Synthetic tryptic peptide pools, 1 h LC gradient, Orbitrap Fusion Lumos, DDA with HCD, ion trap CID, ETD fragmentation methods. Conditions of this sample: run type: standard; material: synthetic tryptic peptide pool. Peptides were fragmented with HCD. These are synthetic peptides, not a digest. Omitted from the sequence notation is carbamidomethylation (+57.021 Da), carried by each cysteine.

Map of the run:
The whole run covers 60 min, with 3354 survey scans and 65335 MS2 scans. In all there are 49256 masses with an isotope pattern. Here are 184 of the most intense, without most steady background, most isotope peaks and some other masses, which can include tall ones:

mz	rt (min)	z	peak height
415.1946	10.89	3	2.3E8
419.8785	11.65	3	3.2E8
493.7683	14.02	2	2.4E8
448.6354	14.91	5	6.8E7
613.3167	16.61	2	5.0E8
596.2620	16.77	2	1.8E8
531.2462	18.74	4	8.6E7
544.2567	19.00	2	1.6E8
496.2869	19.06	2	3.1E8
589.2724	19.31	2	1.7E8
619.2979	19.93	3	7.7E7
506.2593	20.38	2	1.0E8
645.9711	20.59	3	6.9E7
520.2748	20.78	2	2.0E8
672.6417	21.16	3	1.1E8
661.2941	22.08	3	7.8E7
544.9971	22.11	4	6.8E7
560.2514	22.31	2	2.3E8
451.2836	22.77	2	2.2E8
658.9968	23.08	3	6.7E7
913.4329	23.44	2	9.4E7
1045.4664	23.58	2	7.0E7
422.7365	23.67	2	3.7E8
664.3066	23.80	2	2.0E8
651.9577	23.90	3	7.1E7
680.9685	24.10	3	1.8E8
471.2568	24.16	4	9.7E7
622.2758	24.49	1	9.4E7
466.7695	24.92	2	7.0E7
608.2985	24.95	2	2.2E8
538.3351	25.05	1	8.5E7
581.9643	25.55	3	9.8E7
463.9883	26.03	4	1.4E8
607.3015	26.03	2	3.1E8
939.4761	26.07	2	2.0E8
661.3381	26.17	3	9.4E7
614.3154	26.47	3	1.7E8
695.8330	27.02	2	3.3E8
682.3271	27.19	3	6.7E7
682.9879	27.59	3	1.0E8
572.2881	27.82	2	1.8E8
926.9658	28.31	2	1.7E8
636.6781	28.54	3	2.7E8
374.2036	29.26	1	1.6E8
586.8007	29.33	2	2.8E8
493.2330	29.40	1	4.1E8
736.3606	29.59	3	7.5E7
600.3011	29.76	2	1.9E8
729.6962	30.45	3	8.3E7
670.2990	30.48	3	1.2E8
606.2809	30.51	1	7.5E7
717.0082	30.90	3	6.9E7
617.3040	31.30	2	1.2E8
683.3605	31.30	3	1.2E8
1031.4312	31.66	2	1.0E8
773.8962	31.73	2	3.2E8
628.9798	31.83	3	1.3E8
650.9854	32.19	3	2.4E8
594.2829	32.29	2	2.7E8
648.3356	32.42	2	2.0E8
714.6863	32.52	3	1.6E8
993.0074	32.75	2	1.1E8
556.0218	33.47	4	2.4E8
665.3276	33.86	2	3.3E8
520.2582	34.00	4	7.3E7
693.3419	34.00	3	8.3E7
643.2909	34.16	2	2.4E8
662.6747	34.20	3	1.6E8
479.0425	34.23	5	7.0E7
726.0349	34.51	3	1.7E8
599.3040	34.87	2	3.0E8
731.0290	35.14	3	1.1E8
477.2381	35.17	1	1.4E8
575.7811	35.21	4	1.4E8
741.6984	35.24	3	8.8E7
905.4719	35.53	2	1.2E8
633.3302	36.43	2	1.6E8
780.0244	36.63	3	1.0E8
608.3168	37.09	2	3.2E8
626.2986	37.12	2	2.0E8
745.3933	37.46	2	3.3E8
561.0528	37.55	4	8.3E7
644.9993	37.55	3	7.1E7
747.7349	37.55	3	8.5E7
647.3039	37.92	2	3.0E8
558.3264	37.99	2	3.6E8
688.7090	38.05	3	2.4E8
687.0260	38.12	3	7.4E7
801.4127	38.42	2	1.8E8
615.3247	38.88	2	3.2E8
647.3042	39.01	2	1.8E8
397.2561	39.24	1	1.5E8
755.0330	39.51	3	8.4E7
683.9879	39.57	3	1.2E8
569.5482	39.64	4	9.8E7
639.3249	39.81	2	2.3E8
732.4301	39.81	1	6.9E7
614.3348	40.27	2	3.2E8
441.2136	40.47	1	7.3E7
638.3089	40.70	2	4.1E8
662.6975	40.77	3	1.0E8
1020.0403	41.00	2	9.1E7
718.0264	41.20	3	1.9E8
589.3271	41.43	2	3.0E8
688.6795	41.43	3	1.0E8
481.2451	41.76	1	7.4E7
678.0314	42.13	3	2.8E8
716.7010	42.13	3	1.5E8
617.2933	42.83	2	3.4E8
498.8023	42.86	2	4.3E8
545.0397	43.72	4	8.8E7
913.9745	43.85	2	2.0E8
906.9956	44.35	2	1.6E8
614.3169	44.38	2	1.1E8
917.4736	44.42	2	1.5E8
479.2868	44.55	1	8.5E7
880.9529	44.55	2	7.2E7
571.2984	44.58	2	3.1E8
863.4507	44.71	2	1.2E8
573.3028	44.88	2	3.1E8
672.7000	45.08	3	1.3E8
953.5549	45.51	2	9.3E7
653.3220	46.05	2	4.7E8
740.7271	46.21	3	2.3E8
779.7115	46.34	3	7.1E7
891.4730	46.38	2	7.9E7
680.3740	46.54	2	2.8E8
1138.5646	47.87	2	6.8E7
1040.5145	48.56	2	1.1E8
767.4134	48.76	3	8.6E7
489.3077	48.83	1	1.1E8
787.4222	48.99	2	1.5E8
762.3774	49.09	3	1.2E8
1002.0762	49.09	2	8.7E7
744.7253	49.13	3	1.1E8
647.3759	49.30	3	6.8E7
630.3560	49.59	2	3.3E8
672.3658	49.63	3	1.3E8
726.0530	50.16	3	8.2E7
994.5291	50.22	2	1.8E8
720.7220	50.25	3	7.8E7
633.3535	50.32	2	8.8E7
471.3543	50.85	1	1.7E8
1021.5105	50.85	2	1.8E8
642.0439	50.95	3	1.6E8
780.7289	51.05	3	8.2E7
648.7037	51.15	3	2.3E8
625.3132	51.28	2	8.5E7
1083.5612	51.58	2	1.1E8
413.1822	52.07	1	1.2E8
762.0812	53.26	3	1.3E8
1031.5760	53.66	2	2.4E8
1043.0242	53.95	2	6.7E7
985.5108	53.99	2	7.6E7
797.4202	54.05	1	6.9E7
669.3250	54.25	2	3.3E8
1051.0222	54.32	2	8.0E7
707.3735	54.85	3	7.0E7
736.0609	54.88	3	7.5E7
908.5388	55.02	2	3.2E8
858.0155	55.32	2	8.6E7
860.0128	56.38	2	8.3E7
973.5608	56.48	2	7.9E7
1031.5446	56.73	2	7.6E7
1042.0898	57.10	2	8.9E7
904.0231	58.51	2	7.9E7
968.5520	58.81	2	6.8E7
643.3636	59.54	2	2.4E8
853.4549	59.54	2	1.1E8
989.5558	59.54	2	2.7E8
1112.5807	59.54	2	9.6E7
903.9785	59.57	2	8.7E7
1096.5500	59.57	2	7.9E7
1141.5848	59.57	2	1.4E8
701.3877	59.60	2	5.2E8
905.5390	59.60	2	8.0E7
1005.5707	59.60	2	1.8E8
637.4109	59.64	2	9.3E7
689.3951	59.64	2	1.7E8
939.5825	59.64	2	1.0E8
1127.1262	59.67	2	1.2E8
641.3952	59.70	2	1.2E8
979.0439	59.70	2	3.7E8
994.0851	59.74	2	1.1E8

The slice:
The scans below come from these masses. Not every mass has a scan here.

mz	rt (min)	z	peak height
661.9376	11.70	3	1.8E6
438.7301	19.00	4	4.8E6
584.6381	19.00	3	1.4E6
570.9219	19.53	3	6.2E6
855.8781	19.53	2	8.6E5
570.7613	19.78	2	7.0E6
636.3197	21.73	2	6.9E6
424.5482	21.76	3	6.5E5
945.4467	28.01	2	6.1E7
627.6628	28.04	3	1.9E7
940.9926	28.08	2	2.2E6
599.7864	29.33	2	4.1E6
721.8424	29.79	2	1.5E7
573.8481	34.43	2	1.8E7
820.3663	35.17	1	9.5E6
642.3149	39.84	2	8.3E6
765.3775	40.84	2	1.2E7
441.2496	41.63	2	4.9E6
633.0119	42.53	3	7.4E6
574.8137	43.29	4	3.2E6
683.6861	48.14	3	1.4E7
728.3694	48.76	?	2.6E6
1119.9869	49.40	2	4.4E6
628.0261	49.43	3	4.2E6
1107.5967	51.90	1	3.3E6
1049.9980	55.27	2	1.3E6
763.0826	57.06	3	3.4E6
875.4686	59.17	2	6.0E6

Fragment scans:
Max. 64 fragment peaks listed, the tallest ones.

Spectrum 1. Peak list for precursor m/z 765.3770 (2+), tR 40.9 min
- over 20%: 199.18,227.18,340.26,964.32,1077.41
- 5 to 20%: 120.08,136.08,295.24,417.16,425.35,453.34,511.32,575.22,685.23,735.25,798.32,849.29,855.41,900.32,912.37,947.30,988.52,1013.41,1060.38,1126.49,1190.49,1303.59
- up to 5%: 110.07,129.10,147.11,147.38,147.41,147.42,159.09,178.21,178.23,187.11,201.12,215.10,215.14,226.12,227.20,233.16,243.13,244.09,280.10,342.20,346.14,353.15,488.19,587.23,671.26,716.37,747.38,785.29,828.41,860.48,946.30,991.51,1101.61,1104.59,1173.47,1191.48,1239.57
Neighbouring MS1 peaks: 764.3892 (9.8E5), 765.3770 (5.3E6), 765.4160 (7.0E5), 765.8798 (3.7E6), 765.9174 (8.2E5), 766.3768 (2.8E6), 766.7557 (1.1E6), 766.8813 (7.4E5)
Matched peaks: 110.07 Imm-H, 199.18 a2, 227.18 b2, 280.10 y2, 340.26 b3, 342.20 internal-LID, 353.15 y3-CH4SO, 417.16 y3, 425.35 a4, 453.34 b4, 488.19 y4, 575.22 y5, 587.23 y10-NH3++, 671.26 y6-CH4SO, 735.25 y6, 785.29 y7-CH4SO, 849.29 y7, 900.32 y8-CH4SO, 946.30 y8-H2O, 947.30 y8-NH3, 964.32 y8, 1013.41 y9-CH4SO, 1060.38 y9-NH3, 1077.41 y9, 1126.49 y10-CH4SO, 1173.47 y10-NH3, 1190.49 y10, 1191.48 y10 M+1, 1239.57 y11-CH4SO
Putative peptide: ILLLIDNCSAHNM[Oxidation]
Assignment confidence: 99%

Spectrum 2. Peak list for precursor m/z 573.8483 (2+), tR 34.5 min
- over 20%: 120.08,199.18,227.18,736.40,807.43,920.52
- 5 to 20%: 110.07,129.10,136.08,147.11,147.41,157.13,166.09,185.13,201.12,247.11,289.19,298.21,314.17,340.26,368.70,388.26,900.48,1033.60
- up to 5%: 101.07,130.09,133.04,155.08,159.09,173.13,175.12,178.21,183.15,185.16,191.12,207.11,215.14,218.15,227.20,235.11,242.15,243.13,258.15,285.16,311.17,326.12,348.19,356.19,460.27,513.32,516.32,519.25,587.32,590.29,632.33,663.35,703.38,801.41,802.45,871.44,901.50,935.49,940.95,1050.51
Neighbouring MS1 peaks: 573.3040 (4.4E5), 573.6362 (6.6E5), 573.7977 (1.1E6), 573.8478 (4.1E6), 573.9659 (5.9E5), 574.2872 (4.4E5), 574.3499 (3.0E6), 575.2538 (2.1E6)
Matched peaks: 101.07 Imm-Q, 129.10 y1-H2O, 130.09 y1-NH3, 136.08 Imm-Y, 147.11 y1, 157.13 internal-LA-CO, 185.13 internal-LA, 199.18 a2, 201.12 y2-NH3, 207.11 internal-AY-CO, 218.15 y2, 227.18 b2, 235.11 internal-AY, 242.15 internal-VAA, 285.16 internal-GQV, 289.19 y3, 298.21 internal-LLA, 340.26 b3, 348.19 internal-LAY, 356.19 internal-GQVA, 368.70 y7++, 388.26 y4, 516.32 y5, 736.40 y7, 807.43 y8, 920.52 y9, 1033.60 y10
Putative peptide: ILLAYGQVAAK
Assignment confidence: 99%

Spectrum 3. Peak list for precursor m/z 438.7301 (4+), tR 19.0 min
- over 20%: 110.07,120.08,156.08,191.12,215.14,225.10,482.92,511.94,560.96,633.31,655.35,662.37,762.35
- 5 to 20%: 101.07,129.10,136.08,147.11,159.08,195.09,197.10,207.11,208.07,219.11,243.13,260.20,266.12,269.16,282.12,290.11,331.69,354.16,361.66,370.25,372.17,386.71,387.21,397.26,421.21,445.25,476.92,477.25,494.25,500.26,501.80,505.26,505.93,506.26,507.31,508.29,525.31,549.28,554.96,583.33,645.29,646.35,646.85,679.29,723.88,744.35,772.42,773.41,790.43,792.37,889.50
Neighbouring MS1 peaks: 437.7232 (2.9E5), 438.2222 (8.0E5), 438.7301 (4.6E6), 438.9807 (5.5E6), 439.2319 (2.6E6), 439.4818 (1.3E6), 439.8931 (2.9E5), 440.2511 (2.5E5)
Matched peaks: 101.07 Imm-Q, 110.07 Imm-H, 120.08 Imm-F, 136.08 Imm-Y, 156.08 y1, 191.12 a2, 195.09 internal-HG, 197.10 internal-SH-CO, 219.11 b2, 225.10 internal-SH, 266.12 internal-QH, 269.16 y2, 282.12 internal-SHG, 331.69 y5++, 354.16 internal-FSH-H2O, 370.25 internal-QKI, 372.17 internal-FSH, 387.21 y6-NH3++, 397.26 y3, 421.21 internal-GSYL, 445.25 y7++, 482.92 y12+++, 501.80 y8++, 507.31 y4-H2O, 508.29 y4-NH3, 511.94 y13+++, 525.31 y4, 560.96 y14+++, 583.33 y9++, 646.35 y11-H2O++, 646.85 y11-NH3++, 655.35 y11++, 662.37 y5, 723.88 y12++, 773.41 y6-NH3, 790.43 y6, 889.50 y7
Putative peptide: AFSHGSYLVQHQKIH
Assignment confidence: 99%

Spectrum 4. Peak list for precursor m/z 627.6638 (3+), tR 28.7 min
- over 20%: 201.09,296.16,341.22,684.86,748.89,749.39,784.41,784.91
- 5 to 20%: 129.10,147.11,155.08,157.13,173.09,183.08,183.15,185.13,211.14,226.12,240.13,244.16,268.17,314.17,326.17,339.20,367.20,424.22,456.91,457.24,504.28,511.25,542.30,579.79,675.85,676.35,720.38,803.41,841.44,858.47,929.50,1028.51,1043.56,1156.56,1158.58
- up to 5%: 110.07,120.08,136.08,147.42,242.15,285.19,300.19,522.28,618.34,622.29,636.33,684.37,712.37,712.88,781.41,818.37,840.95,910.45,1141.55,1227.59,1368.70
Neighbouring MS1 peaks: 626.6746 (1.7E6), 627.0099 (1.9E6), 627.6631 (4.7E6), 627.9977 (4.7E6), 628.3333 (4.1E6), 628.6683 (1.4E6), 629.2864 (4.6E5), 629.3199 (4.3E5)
Matched peaks: 129.10 y1-H2O, 136.08 Imm-Y, 147.11 y1, 157.13 internal-AL-CO, 173.09 a2, 183.08 b2-H2O, 183.15 internal-PL-CO, 185.13 internal-AL, 201.09 b2, 211.14 internal-PL, 226.12 internal-GAP, 242.15 internal-LAG, 244.16 y2, 296.16 b3-H2O, 314.17 b3, 326.17 internal-PLD, 339.20 internal-GAPL, 341.22 y3, 367.20 b4-H2O, 424.22 b5-H2O, 504.28 y4, 511.25 internal-PLDNA, 522.28 y9++, 579.79 y10++, 636.33 y11++, 675.85 y12-H2O++, 676.35 y12-NH3++, 684.86 y12++, 712.37 internal-PKEYPP, 720.38 y13++, 748.89 y14++, 749.39 y14++ M+1, 784.41 y15++, 784.91 y15++ M+1, 840.95 y16++, 841.44 y7-NH3, 858.47 y7, 929.50 y8, 1043.56 y9, 1141.55 y10-NH3, 1158.58 y10, 1368.70 y12
Putative peptide: EALAGAPLDNAPKEYPPK
Assignment confidence: 99%

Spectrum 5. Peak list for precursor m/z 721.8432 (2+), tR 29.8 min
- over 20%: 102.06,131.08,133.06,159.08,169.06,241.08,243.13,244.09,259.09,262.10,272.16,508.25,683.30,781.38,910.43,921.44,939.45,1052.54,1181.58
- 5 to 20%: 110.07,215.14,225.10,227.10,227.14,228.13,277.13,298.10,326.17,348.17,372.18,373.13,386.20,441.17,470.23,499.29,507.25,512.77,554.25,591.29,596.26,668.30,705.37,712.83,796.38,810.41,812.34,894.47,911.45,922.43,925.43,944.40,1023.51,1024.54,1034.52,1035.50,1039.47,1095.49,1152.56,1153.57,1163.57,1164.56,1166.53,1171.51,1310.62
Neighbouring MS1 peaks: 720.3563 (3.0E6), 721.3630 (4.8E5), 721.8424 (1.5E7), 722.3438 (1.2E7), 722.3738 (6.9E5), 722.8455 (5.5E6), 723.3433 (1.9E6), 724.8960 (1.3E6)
Matched peaks: 102.06 Imm-E, 110.07 Imm-H, 131.08 a2, 133.06 y2, 159.08 b2, 215.14 internal-EL-CO, 225.10 internal-SH, 228.13 internal-LN, 241.08 internal-EE-H2O, 243.13 internal-EL, 244.09 y3-H2O, 259.09 internal-EE, 262.10 y3, 272.16 b3, 372.18 internal-ELE, 373.13 y4-H2O, 386.20 b4, 441.17 internal-SHSE, 470.23 b9++, 499.29 b5, 591.29 b11++, 705.37 b7-H2O, 712.83 prec-H2O++, 810.41 b8, 911.45 a9, 921.44 b9-H2O, 922.43 b9-NH3, 939.45 b9, 944.40 y9, 1024.54 a10, 1039.47 y10-H2O, 1052.54 b10, 1163.57 b11-H2O, 1164.56 b11-NH3, 1181.58 b11, 1310.62 b12
Putative peptide: SALNLSHSELEEGG
Assignment confidence: 99%

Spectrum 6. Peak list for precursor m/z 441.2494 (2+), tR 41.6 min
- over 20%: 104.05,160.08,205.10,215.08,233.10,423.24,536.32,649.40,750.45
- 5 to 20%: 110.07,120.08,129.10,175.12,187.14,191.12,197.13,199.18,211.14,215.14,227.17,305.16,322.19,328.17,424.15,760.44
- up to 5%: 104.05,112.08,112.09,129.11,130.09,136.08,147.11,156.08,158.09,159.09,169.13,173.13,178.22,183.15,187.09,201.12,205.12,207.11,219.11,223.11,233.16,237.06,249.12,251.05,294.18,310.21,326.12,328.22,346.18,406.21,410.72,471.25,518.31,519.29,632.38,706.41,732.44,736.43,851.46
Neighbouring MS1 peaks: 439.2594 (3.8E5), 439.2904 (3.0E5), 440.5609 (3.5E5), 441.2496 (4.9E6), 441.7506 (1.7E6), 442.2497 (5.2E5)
Matched peaks: 104.05 Imm-M, 112.09 Imm-R-NH3, 120.08 Imm-F, 129.11 Imm-R, 158.09 y1-NH3, 175.12 y1, 187.14 internal-TL-CO, 197.13 internal-TL-H2O, 199.18 internal-LL-CO, 205.10 a2, 215.08 b2-H2O, 215.14 internal-TL, 227.17 internal-LL, 233.10 b2, 249.12 internal-TF, 305.16 y2-NH3, 310.21 internal-TLL-H2O, 322.19 y2, 328.17 b3-H2O, 328.22 internal-TLL, 346.18 b3, 406.21 y3-NH3, 423.24 y3, 518.31 y4-H2O, 519.29 y4-NH3, 536.32 y4, 632.38 y5-NH3, 649.40 y5, 732.44 y6-H2O, 750.45 y6
Putative peptide: MTLLTFR
Assignment confidence: 99%

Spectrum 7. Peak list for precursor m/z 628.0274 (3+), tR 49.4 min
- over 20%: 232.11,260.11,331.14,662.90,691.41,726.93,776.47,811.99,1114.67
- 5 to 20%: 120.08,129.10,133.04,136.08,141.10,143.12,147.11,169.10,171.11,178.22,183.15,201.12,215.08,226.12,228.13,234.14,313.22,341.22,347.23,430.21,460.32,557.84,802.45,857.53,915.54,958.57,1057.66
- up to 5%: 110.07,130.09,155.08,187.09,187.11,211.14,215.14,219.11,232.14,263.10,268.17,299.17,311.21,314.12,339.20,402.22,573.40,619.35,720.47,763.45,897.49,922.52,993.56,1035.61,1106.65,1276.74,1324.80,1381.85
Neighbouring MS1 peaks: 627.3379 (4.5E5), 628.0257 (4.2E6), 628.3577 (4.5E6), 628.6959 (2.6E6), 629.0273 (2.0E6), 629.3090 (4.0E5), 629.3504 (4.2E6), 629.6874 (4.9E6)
Matched peaks: 110.07 Imm-H, 120.08 Imm-F, 129.10 y1-H2O, 130.09 y1-NH3, 133.04 a1, 143.12 internal-VA-CO, 147.11 y1, 155.08 internal-GP, 171.11 internal-VA, 183.15 internal-PL-CO, 201.12 internal-VT, 211.14 internal-PL, 226.12 internal-AGP, 228.13 internal-VAG, 232.11 a2, 234.14 y2, 260.11 b2, 268.17 internal-GPL, 299.17 internal-AVAG, 331.14 b3, 339.20 internal-AGPL, 341.22 internal-VAVA, 347.23 y3, 402.22 a4, 430.21 b4, 460.32 y4, 557.84 y10++, 573.40 y5, 662.90 y12++, 691.41 y13++, 720.47 y6, 726.93 y14++, 776.47 y15++, 811.99 y16++, 857.53 y7, 958.57 y8, 1057.66 y9, 1114.67 y10, 1324.80 y12, 1381.85 y13
Putative peptide: CVAVAGPLGVTHFLILSK
Assignment confidence: 99%

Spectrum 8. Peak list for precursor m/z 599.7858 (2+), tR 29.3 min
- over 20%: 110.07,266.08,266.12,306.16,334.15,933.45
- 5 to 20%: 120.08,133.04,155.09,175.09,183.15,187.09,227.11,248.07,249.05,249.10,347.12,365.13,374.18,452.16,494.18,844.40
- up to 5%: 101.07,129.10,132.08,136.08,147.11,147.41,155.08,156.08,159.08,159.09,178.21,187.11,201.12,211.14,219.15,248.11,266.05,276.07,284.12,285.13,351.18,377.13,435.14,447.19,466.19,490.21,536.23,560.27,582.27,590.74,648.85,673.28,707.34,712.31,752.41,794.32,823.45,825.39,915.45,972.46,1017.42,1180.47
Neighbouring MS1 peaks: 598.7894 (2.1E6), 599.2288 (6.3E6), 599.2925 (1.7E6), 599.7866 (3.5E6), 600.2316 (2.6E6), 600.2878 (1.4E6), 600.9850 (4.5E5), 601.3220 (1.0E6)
Matched peaks: 101.07 Imm-Q, 110.07 Imm-H, 120.08 Imm-F, 136.08 Imm-Y, 227.11 y2, 248.11 b2-H2O, 249.10 b2-NH3, 266.12 b2, 284.12 internal-PGE, 374.18 y3, 447.19 internal-PGEY, 560.27 internal-PGEYI, 707.34 internal-PGEYIF, 712.31 b6, 825.39 b7, 933.45 y8, 972.46 b8
Putative peptide: HQPGEYIFHA
Assignment confidence: 85%

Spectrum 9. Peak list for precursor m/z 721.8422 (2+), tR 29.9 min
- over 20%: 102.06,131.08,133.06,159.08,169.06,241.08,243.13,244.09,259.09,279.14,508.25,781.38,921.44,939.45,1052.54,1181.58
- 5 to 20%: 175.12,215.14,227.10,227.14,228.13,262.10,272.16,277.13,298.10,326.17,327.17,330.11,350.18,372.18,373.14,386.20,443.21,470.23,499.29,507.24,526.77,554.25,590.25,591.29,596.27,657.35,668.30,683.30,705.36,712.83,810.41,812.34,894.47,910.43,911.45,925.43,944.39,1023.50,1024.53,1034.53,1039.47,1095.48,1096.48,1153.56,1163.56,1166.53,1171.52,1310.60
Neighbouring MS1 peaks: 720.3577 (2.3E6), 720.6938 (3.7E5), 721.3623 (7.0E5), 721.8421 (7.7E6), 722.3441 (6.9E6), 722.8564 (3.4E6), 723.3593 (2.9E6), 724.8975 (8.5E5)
The same precursor as scan 5 and at about the same time. Shared peaks include that scan's b9, b9++, b10, b11, b11++, y2, y3 and y9.
Matched peaks: 102.06 Imm-E, 131.08 a2, 133.06 y2, 159.08 b2, 215.14 internal-EL-CO, 228.13 internal-LN, 241.08 internal-EE-H2O, 243.13 internal-EL, 244.09 y3-H2O, 259.09 internal-EE, 262.10 y3, 272.16 b3, 372.18 internal-ELE, 373.14 y4-H2O, 386.20 b4, 470.23 b9++, 499.29 b5, 526.77 b10++, 591.29 b11++, 705.36 b7-H2O, 712.83 prec-H2O++, 810.41 b8, 911.45 a9, 921.44 b9-H2O, 939.45 b9, 944.39 y9, 1024.53 a10, 1034.53 b10-H2O, 1039.47 y10-H2O, 1052.54 b10, 1163.56 b11-H2O, 1171.52 y11, 1181.58 b11
Putative peptide: SALNLSHSELEEGG
Assignment confidence: 99%

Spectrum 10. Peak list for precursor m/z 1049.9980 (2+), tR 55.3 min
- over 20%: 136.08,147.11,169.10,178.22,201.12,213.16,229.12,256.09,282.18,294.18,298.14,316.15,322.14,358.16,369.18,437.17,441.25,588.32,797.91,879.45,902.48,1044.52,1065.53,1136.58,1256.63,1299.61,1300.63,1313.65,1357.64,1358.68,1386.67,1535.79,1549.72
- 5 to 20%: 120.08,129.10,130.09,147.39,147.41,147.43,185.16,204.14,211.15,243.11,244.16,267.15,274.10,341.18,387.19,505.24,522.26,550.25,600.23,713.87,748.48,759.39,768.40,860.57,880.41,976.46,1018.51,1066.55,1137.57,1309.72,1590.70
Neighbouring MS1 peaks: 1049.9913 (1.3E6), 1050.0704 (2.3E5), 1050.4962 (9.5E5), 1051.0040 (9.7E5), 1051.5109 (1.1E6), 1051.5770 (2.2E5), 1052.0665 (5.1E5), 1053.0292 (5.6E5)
Matched peaks: 120.08 Imm-F, 129.10 y1-H2O, 130.09 y1-NH3, 136.08 Imm-Y, 147.11 y1, 201.12 a2, 229.12 b2, 256.09 internal-DSA-H2O, 274.10 internal-DSA, 294.18 y2, 298.14 b3-H2O, 316.15 b3, 322.14 internal-SAY, 369.18 b4-H2O, 387.19 b4, 437.17 internal-DSAY, 441.25 y3, 522.26 a5, 550.25 b5, 588.32 y4, 902.48 y7, 1065.53 y8, 1136.58 y9, 1137.57 y9 M+1, 1386.67 y11, 1549.72 y12
Putative peptide: IDSAYYSYAYNSIFFFK
Assignment confidence: 99%

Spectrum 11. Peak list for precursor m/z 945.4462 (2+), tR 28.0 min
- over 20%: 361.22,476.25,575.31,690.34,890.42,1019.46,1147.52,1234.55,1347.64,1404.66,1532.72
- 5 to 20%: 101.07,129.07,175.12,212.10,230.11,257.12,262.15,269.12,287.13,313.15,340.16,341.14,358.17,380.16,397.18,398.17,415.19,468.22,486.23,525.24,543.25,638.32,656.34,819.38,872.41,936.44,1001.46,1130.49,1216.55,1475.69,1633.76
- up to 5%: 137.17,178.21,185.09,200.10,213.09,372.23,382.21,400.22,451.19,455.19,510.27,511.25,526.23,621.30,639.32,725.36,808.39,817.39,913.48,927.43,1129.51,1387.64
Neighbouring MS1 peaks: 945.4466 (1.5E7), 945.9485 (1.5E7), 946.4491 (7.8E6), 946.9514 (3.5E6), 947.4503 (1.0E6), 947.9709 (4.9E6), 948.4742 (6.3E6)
Matched peaks: 101.07 a2, 129.07 b2, 175.12 y1, 200.10 internal-AQ, 212.10 internal-QT-H2O, 230.11 internal-QT, 257.12 b3, 262.15 y2, 269.12 internal-QTG-H2O, 287.13 internal-QTG, 340.16 b4-H2O, 341.14 b4-NH3, 358.17 b4, 361.22 y3, 397.18 b5-H2O, 398.17 b5-NH3, 415.19 b5, 468.22 b6-H2O, 476.25 y4, 486.23 b6, 525.24 b7-H2O, 526.23 b7-NH3, 543.25 b7, 575.31 y5, 638.32 b8-H2O, 656.34 b8, 690.34 y6, 725.36 b9-H2O, 808.39 y16-H2O++, 817.39 y16++, 819.38 y7, 872.41 y8-H2O, 890.42 y8, 936.44 prec-H2O++, 1001.46 y9-H2O, 1019.46 y9, 1129.51 y10-H2O, 1130.49 y10-NH3, 1147.52 y10, 1216.55 y11-H2O, 1234.55 y11, 1347.64 y12, 1387.64 y13-NH3, 1404.66 y13, 1475.69 y14, 1532.72 y15, 1633.76 y16
Putative peptide: GAQTGAGLSQEAEDVDVSR
Assignment confidence: 99%

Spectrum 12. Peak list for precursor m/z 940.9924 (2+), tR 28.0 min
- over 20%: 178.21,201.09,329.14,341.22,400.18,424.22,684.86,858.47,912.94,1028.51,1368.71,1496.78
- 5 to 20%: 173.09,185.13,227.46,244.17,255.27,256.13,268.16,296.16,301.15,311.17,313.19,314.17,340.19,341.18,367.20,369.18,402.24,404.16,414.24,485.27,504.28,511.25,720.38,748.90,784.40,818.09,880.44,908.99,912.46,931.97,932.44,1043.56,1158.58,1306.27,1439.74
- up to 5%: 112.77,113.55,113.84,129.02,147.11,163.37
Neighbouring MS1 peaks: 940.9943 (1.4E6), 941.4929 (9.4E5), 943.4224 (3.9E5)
Same neutral mass as scan 4, at another charge. The peaks in common include that scan's y7, y9, y10, y12, y12++, y13++, y14++ and y15++.
Matched peaks: 147.11 y1, 173.09 a2, 185.13 internal-AL, 201.09 b2, 244.17 y2, 296.16 b3-H2O, 313.19 internal-ALAG, 314.17 b3, 341.22 y3, 367.20 b4-H2O, 424.22 b5-H2O, 504.28 y4, 511.25 internal-PLDNA, 684.86 y12++, 720.38 y13++, 748.90 y14++, 784.40 y15++, 858.47 y7, 912.46 y8-NH3, 931.97 prec-H2O++, 1043.56 y9, 1158.58 y10, 1368.71 y12, 1439.74 y13, 1496.78 y14
Putative peptide: EALAGAPLDNAPKEYPPK
Assignment confidence: 99%

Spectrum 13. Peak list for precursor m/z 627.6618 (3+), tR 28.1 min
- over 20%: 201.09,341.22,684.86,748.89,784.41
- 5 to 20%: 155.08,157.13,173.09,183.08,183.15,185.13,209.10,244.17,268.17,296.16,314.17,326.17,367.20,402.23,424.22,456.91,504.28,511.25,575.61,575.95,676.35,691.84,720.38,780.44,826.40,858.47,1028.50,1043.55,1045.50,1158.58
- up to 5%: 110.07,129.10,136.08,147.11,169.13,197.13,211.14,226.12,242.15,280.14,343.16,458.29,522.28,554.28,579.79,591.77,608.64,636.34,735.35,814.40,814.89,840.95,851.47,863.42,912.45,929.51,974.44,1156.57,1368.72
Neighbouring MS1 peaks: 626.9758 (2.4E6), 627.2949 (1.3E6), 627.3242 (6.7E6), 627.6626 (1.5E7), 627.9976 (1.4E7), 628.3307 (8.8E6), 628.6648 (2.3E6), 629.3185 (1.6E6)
The same precursor as scan 4. The peaks in common include that scan's y10++, y11++, y12, y12++, y13++, y14++, y15++ and y16++.
Matched peaks: 129.10 y1-H2O, 136.08 Imm-Y, 147.11 y1, 157.13 internal-AL-CO, 173.09 a2, 183.08 b2-H2O, 183.15 internal-PL-CO, 185.13 internal-AL, 201.09 b2, 211.14 internal-PL, 226.12 internal-GAP, 242.15 internal-LAG, 244.17 y2, 296.16 b3-H2O, 314.17 b3, 326.17 internal-PLD, 341.22 y3, 343.16 internal-LDN, 367.20 b4-H2O, 424.22 b5-H2O, 504.28 y4, 511.25 internal-PLDNA, 522.28 y9++, 579.79 y10++, 636.34 y11++, 676.35 y12-NH3++, 684.86 y12++, 720.38 y13++, 748.89 y14++, 784.41 y15++, 840.95 y16++, 858.47 y7, 929.51 y8, 1043.55 y9, 1158.58 y10, 1368.72 y12
Putative peptide: EALAGAPLDNAPKEYPPK
Assignment confidence: 99%

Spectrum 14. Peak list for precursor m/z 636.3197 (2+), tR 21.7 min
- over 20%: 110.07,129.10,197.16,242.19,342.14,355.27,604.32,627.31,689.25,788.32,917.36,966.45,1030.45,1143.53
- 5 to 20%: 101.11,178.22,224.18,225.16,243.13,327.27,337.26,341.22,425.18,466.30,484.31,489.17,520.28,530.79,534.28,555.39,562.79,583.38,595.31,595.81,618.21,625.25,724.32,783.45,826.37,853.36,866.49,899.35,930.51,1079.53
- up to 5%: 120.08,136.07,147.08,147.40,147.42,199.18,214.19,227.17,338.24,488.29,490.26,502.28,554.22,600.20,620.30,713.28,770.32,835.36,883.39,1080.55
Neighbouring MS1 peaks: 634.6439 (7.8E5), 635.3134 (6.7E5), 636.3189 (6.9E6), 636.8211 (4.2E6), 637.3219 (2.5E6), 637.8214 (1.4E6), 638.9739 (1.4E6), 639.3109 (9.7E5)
Matched peaks: 101.11 a1, 110.07 Imm-H, 199.18 internal-LI-CO, 214.19 a2, 224.18 b2-H2O, 225.16 b2-NH3, 227.17 internal-LI, 242.19 b2, 243.13 internal-IE, 327.27 a3, 337.26 b3-H2O, 338.24 b3-NH3, 342.14 y3, 355.27 b3, 425.18 y4-CH4SO, 466.30 b4-H2O, 484.31 b4, 489.17 y4, 534.28 b9++, 554.22 y5-CH4SO, 555.39 a5, 562.79 b10++, 583.38 b5, 600.20 y5-H2O, 604.32 prec-CH4SO++, 618.21 y5, 625.25 y6-CH4SO, 627.31 prec-H2O++, 689.25 y6, 724.32 y7-CH4SO, 770.32 y7-H2O, 783.45 b7, 788.32 y7, 853.36 y8-CH4SO, 866.49 b8-CH4SO, 899.35 y8-H2O, 917.36 y8, 930.51 b8, 966.45 y9-CH4SO, 1030.45 y9, 1079.53 y10-CH4SO, 1080.55 y10-CH4SO M+1, 1143.53 y10
Putative peptide: KLIEVAEM[Oxidation]HGE
Assignment confidence: 99%

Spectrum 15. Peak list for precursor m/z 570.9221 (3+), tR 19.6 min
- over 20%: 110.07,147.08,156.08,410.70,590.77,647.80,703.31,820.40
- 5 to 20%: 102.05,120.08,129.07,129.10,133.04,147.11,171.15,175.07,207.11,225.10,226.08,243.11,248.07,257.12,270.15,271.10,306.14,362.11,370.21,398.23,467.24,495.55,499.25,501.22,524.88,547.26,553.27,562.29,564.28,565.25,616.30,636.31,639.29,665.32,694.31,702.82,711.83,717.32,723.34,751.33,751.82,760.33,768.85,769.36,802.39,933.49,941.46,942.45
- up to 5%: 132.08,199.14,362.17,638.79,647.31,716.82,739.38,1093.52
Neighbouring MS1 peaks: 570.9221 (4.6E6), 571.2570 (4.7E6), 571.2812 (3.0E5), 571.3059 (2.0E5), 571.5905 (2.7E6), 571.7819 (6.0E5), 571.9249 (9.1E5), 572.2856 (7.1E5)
Matched peaks: 102.05 Imm-E, 110.07 Imm-H, 129.07 y2++, 133.04 Imm-C(cam), 147.08 a2, 156.08 y1, 175.07 b2, 225.10 internal-SH, 243.11 internal-NQ, 248.07 internal-SC, 257.12 y2, 271.10 b3-H2O, 362.11 internal-NSC, 362.17 y6++, 370.21 y3, 410.70 y7++, 467.24 y8++, 499.25 y4, 547.26 y9++, 564.28 internal-PSHEL, 565.25 prec-NH3+++, 590.77 y10++, 636.31 y5, 638.79 y11-H2O++, 639.29 y11-NH3++, 647.80 y11++, 665.32 internal-PSHELT, 702.82 y12-H2O++, 703.31 y12-NH3++, 711.83 y12++, 723.34 y6, 760.33 y13-NH3++, 768.85 y13++, 769.36 y13++ M+1, 802.39 y7-H2O, 820.40 y7, 933.49 y8, 1093.52 y9
Putative peptide: SSNQNSCLPSHELTH
Assignment confidence: 99%

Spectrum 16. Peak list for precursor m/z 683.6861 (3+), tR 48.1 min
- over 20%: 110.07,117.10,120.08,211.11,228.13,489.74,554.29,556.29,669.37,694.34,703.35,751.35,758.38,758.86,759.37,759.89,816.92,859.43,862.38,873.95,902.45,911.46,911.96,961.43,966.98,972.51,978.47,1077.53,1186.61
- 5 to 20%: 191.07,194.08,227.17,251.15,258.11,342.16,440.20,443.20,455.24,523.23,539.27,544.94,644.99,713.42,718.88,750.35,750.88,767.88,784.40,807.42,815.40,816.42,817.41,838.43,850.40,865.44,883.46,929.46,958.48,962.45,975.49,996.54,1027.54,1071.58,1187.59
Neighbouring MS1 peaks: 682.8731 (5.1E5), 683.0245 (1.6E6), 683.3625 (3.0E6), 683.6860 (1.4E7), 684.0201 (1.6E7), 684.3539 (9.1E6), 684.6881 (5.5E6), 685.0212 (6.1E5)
Matched peaks: 110.07 Imm-H, 120.08 Imm-F, 191.07 y2, 211.11 b2-NH3, 227.17 internal-LL, 228.13 b2, 251.15 internal-HL, 258.11 internal-QE, 342.16 internal-GFH, 443.20 internal-TGFH, 455.24 internal-GFHL, 489.74 b8++, 523.23 internal-EQQH, 539.27 b9++, 554.29 y5, 718.88 y13++, 750.35 b6, 758.38 y7, 838.43 y15-NH3++, 859.43 y8, 902.45 y16-H2O++, 911.46 y16++, 911.96 y16++ M+1, 961.43 b8-NH3, 962.45 b8-NH3 M+1, 966.98 y17-NH3++, 972.51 y9, 975.49 y17++, 978.47 b8, 1071.58 y10, 1077.53 b9, 1186.61 y11
Putative peptide: VQEQQHLDVLTGFHLLDG
Assignment confidence: 99%

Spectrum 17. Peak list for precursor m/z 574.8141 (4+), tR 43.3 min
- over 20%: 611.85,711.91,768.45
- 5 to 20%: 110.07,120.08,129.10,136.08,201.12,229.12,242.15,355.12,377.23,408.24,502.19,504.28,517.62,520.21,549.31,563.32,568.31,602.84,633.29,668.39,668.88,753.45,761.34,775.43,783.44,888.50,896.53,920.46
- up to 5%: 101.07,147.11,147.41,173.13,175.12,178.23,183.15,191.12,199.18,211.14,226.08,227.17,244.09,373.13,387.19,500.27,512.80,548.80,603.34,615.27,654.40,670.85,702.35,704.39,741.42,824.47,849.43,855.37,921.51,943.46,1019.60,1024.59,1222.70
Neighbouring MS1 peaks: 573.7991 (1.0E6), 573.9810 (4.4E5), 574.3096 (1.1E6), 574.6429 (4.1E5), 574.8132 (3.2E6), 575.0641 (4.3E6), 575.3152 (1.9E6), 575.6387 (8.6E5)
Matched peaks: 101.07 Imm-Q, 110.07 Imm-H, 120.08 Imm-F, 173.13 internal-LS-CO, 175.12 y1, 183.15 internal-LP-CO, 201.12 internal-LS, 211.14 internal-LP, 226.08 b2-H2O, 242.15 internal-LQ, 244.09 b2, 355.12 b3-H2O, 373.13 b3, 408.24 y10+++, 502.19 b4-H2O, 504.28 y8-NH3++, 512.80 y8++, 520.21 b4, 563.32 y9++, 602.84 y10-H2O++, 603.34 y10-NH3++, 611.85 y10++, 615.27 b5-H2O, 633.29 b5, 654.40 y5, 668.39 y11++, 668.88 y11++ M+1, 711.91 y12++, 761.34 b6, 768.45 y13++, 783.44 y6, 896.53 y7, 943.46 b8-H2O, 1024.59 y8, 1222.70 y10
Putative peptide: ENEFLQLSLPTQLEKTHIR
Assignment confidence: 99%

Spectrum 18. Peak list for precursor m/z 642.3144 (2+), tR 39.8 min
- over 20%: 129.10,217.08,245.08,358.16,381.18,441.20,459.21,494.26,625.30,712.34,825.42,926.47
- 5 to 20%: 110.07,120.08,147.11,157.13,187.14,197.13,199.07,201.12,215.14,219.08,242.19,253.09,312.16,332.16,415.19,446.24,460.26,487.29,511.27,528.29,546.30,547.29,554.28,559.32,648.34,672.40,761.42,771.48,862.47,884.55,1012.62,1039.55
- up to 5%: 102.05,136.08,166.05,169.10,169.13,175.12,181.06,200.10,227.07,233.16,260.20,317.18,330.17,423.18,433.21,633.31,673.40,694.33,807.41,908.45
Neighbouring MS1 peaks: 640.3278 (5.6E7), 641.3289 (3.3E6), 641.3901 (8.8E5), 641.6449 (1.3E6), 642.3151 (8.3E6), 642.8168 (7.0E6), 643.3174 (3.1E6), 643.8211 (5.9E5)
Matched peaks: 102.05 Imm-E, 166.05 y1, 187.14 internal-IT-CO, 197.13 internal-IT-H2O, 201.12 internal-LS, 215.14 internal-IT, 217.08 a2, 219.08 internal-SM, 227.07 b2-H2O, 242.19 internal-LK, 245.08 b2, 253.09 y2, 317.18 y3-CH4SO, 330.17 a3, 332.16 internal-LSM, 358.16 b3, 381.18 y3, 433.21 internal-TLSM, 441.20 b4-H2O, 459.21 b4, 460.26 internal-SMLK, 494.26 y4, 511.27 y9-H2O++, 554.28 b5-H2O, 625.30 y5, 633.31 prec-H2O++, 648.34 y6-CH4SO, 694.33 y6-H2O, 712.34 y6, 761.42 y7-CH4SO, 807.41 y7-H2O, 825.42 y7, 862.47 y8-CH4SO, 926.47 y8, 1039.55 y9
Putative peptide: DEITLSMLKSM[Oxidation]
Assignment confidence: 99%

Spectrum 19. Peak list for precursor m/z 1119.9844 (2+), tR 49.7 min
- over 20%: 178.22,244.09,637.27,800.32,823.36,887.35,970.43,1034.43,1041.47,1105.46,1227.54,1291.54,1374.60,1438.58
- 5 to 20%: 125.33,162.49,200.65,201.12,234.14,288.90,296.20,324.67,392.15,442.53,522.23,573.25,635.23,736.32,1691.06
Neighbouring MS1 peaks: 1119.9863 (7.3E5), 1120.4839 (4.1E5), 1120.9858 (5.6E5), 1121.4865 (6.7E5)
Matched peaks: 201.12 b2, 244.09 internal-DQ, 296.20 b3-H2O, 392.15 internal-DEF, 522.23 y4, 573.25 y5-CH4SO, 637.27 y5, 736.32 y6-CH4SO, 800.32 y6, 823.36 y7-CH4SO, 887.35 y7, 970.43 y8-CH4SO, 1034.43 y8, 1041.47 y9-CH4SO, 1105.46 y9, 1227.54 y10-CH4SO, 1291.54 y10, 1374.60 y11-CH4SO, 1438.58 y11
Putative peptide: LSIDQDEFWAFSYDEM[Oxidation]AR
Assignment confidence: 99%

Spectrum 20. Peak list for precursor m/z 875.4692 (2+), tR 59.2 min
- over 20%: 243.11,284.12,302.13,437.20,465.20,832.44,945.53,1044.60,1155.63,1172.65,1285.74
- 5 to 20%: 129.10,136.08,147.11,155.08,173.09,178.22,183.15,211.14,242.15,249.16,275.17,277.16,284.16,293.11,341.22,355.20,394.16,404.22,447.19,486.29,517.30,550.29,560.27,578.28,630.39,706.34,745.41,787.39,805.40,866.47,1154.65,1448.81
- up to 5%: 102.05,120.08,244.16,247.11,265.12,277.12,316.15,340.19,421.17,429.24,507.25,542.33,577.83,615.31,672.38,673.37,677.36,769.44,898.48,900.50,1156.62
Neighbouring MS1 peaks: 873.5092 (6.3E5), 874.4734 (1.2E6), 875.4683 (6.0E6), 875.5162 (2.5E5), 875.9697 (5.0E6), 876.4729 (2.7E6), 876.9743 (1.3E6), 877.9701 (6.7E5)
Matched peaks: 102.05 Imm-E, 129.10 y1-H2O, 136.08 Imm-Y, 147.11 y1, 155.08 b2-H2O, 173.09 b2, 242.15 internal-IQ, 249.16 internal-YI-CO, 265.12 internal-EY-CO, 275.17 y3, 277.16 internal-YI, 284.12 b3-H2O, 293.11 internal-EY, 302.13 b3, 316.15 internal-LSD, 341.22 internal-IQV, 394.16 internal-TEY, 404.22 y4, 429.24 internal-LSDL, 437.20 a4, 447.19 b4-H2O, 465.20 b4, 507.25 internal-TEYI, 517.30 y5, 550.29 a5, 560.27 b5-H2O, 577.83 y11-H2O++, 578.28 b5, 630.39 y6, 706.34 b6, 745.41 y7, 787.39 b7-H2O, 805.40 b7, 832.44 y8, 866.47 prec-H2O++, 900.50 b8-H2O, 945.53 y9, 1044.60 y10, 1154.65 y11-H2O, 1155.63 y11-NH3, 1156.62 y11-NH3 M+1, 1172.65 y11, 1285.74 y12, 1448.81 y13
Putative peptide: ATEYIQVLSDLLEGAK
Assignment confidence: 99%

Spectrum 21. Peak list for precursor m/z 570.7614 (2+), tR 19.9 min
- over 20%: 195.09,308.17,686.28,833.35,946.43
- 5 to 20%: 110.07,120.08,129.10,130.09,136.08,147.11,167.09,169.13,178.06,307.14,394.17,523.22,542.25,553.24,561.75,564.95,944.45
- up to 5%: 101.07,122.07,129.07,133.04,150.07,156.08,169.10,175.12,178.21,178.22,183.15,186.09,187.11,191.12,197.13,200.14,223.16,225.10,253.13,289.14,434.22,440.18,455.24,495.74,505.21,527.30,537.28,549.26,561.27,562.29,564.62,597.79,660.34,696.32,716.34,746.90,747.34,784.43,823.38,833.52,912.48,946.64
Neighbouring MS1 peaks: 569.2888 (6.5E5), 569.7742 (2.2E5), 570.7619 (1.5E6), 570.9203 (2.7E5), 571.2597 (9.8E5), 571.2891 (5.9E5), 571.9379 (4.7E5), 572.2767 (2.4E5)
Matched peaks: 110.07 Imm-H, 120.08 Imm-F, 129.10 y1-H2O, 130.09 y1-NH3, 133.04 Imm-C(cam), 136.08 Imm-Y, 147.11 y1, 167.09 a2, 195.09 b2, 289.14 y2-H2O, 307.14 y2, 308.17 b3, 394.17 y3, 440.18 internal-FYE, 455.24 b4, 505.21 y4-H2O, 523.22 y4, 542.25 y8++, 561.27 internal-HIFY, 561.75 prec-H2O++, 686.28 y5, 833.35 y6, 946.43 y7
Putative peptide: GHIFYESCK
Assignment confidence: 99%

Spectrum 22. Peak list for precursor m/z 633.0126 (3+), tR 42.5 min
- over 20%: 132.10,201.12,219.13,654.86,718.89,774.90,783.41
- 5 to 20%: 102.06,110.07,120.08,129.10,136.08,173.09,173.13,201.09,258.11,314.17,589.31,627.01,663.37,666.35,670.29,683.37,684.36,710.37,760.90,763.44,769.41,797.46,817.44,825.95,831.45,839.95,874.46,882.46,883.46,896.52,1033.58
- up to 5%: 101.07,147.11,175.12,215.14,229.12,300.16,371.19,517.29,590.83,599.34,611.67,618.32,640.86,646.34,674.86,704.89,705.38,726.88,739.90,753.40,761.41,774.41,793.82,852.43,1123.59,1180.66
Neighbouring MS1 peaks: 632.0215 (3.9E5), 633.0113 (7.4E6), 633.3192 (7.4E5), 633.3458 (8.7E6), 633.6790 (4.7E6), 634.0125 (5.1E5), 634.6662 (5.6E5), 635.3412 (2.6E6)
Matched peaks: 101.07 Imm-Q, 102.06 Imm-E, 110.07 Imm-H, 120.08 Imm-F, 132.10 y1, 173.09 a2, 201.09 b2, 201.12 y2-H2O, 219.13 y2, 258.11 internal-QE, 314.17 b3, 371.19 internal-QEL, 517.29 b9++, 589.31 y5, 590.83 b10++, 627.01 prec-H2O+++, 646.34 b11-NH3++, 654.86 b11++, 666.35 b6-H2O, 684.36 b6, 710.37 b12-NH3++, 718.89 b12++, 774.41 b13-H2O++, 774.90 b13-NH3++, 783.41 b13++, 797.46 b7, 831.45 b14-NH3++, 839.95 b14++, 874.46 b15-H2O++, 883.46 b15++, 896.52 b8, 1033.58 b9, 1180.66 b10
Putative peptide: AELNKQIVHFQQELSL
Assignment confidence: 99%

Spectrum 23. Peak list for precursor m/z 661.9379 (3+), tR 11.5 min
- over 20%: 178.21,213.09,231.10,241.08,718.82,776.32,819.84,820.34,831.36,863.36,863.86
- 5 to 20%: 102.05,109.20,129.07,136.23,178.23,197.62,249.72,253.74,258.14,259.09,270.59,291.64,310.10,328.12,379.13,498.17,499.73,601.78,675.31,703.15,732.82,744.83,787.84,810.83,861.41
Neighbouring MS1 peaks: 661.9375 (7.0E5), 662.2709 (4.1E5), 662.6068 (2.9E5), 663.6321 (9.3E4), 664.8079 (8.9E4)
Matched peaks: 102.05 a1, 241.08 b2-NH3, 863.86 y15++
Putative peptide: EQMGEAMSDGWEIEEDK
Assignment confidence: 60%

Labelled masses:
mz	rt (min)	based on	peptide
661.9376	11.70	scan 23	EQMGEAMSDGWEIEEDK (uncertain)
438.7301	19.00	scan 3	AFSHGSYLVQHQKIH
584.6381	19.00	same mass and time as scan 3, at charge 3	AFSHGSYLVQHQKIH
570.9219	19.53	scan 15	SSNQNSCLPSHELTH
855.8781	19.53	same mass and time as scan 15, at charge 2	SSNQNSCLPSHELTH
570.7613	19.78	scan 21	GHIFYESCK
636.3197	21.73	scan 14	KLIEVAEM[Oxidation]HGE
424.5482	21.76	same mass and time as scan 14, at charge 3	KLIEVAEM[Oxidation]HGE
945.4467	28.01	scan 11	GAQTGAGLSQEAEDVDVSR
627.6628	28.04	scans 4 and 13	EALAGAPLDNAPKEYPPK
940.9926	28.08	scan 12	EALAGAPLDNAPKEYPPK
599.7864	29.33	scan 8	HQPGEYIFHA
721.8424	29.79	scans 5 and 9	SALNLSHSELEEGG
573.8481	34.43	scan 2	ILLAYGQVAAK
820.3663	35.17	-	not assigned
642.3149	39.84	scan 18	DEITLSMLKSM[Oxidation]
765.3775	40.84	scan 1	ILLLIDNCSAHNM[Oxidation]
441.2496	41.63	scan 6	MTLLTFR
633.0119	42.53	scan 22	AELNKQIVHFQQELSL
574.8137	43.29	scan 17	ENEFLQLSLPTQLEKTHIR
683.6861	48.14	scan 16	VQEQQHLDVLTGFHLLDG
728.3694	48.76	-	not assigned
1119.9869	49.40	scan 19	LSIDQDEFWAFSYDEM[Oxidation]AR
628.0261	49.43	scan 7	CVAVAGPLGVTHFLILSK
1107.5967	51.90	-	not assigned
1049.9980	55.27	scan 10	IDSAYYSYAYNSIFFFK
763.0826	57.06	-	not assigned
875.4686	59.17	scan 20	ATEYIQVLSDLLEGAK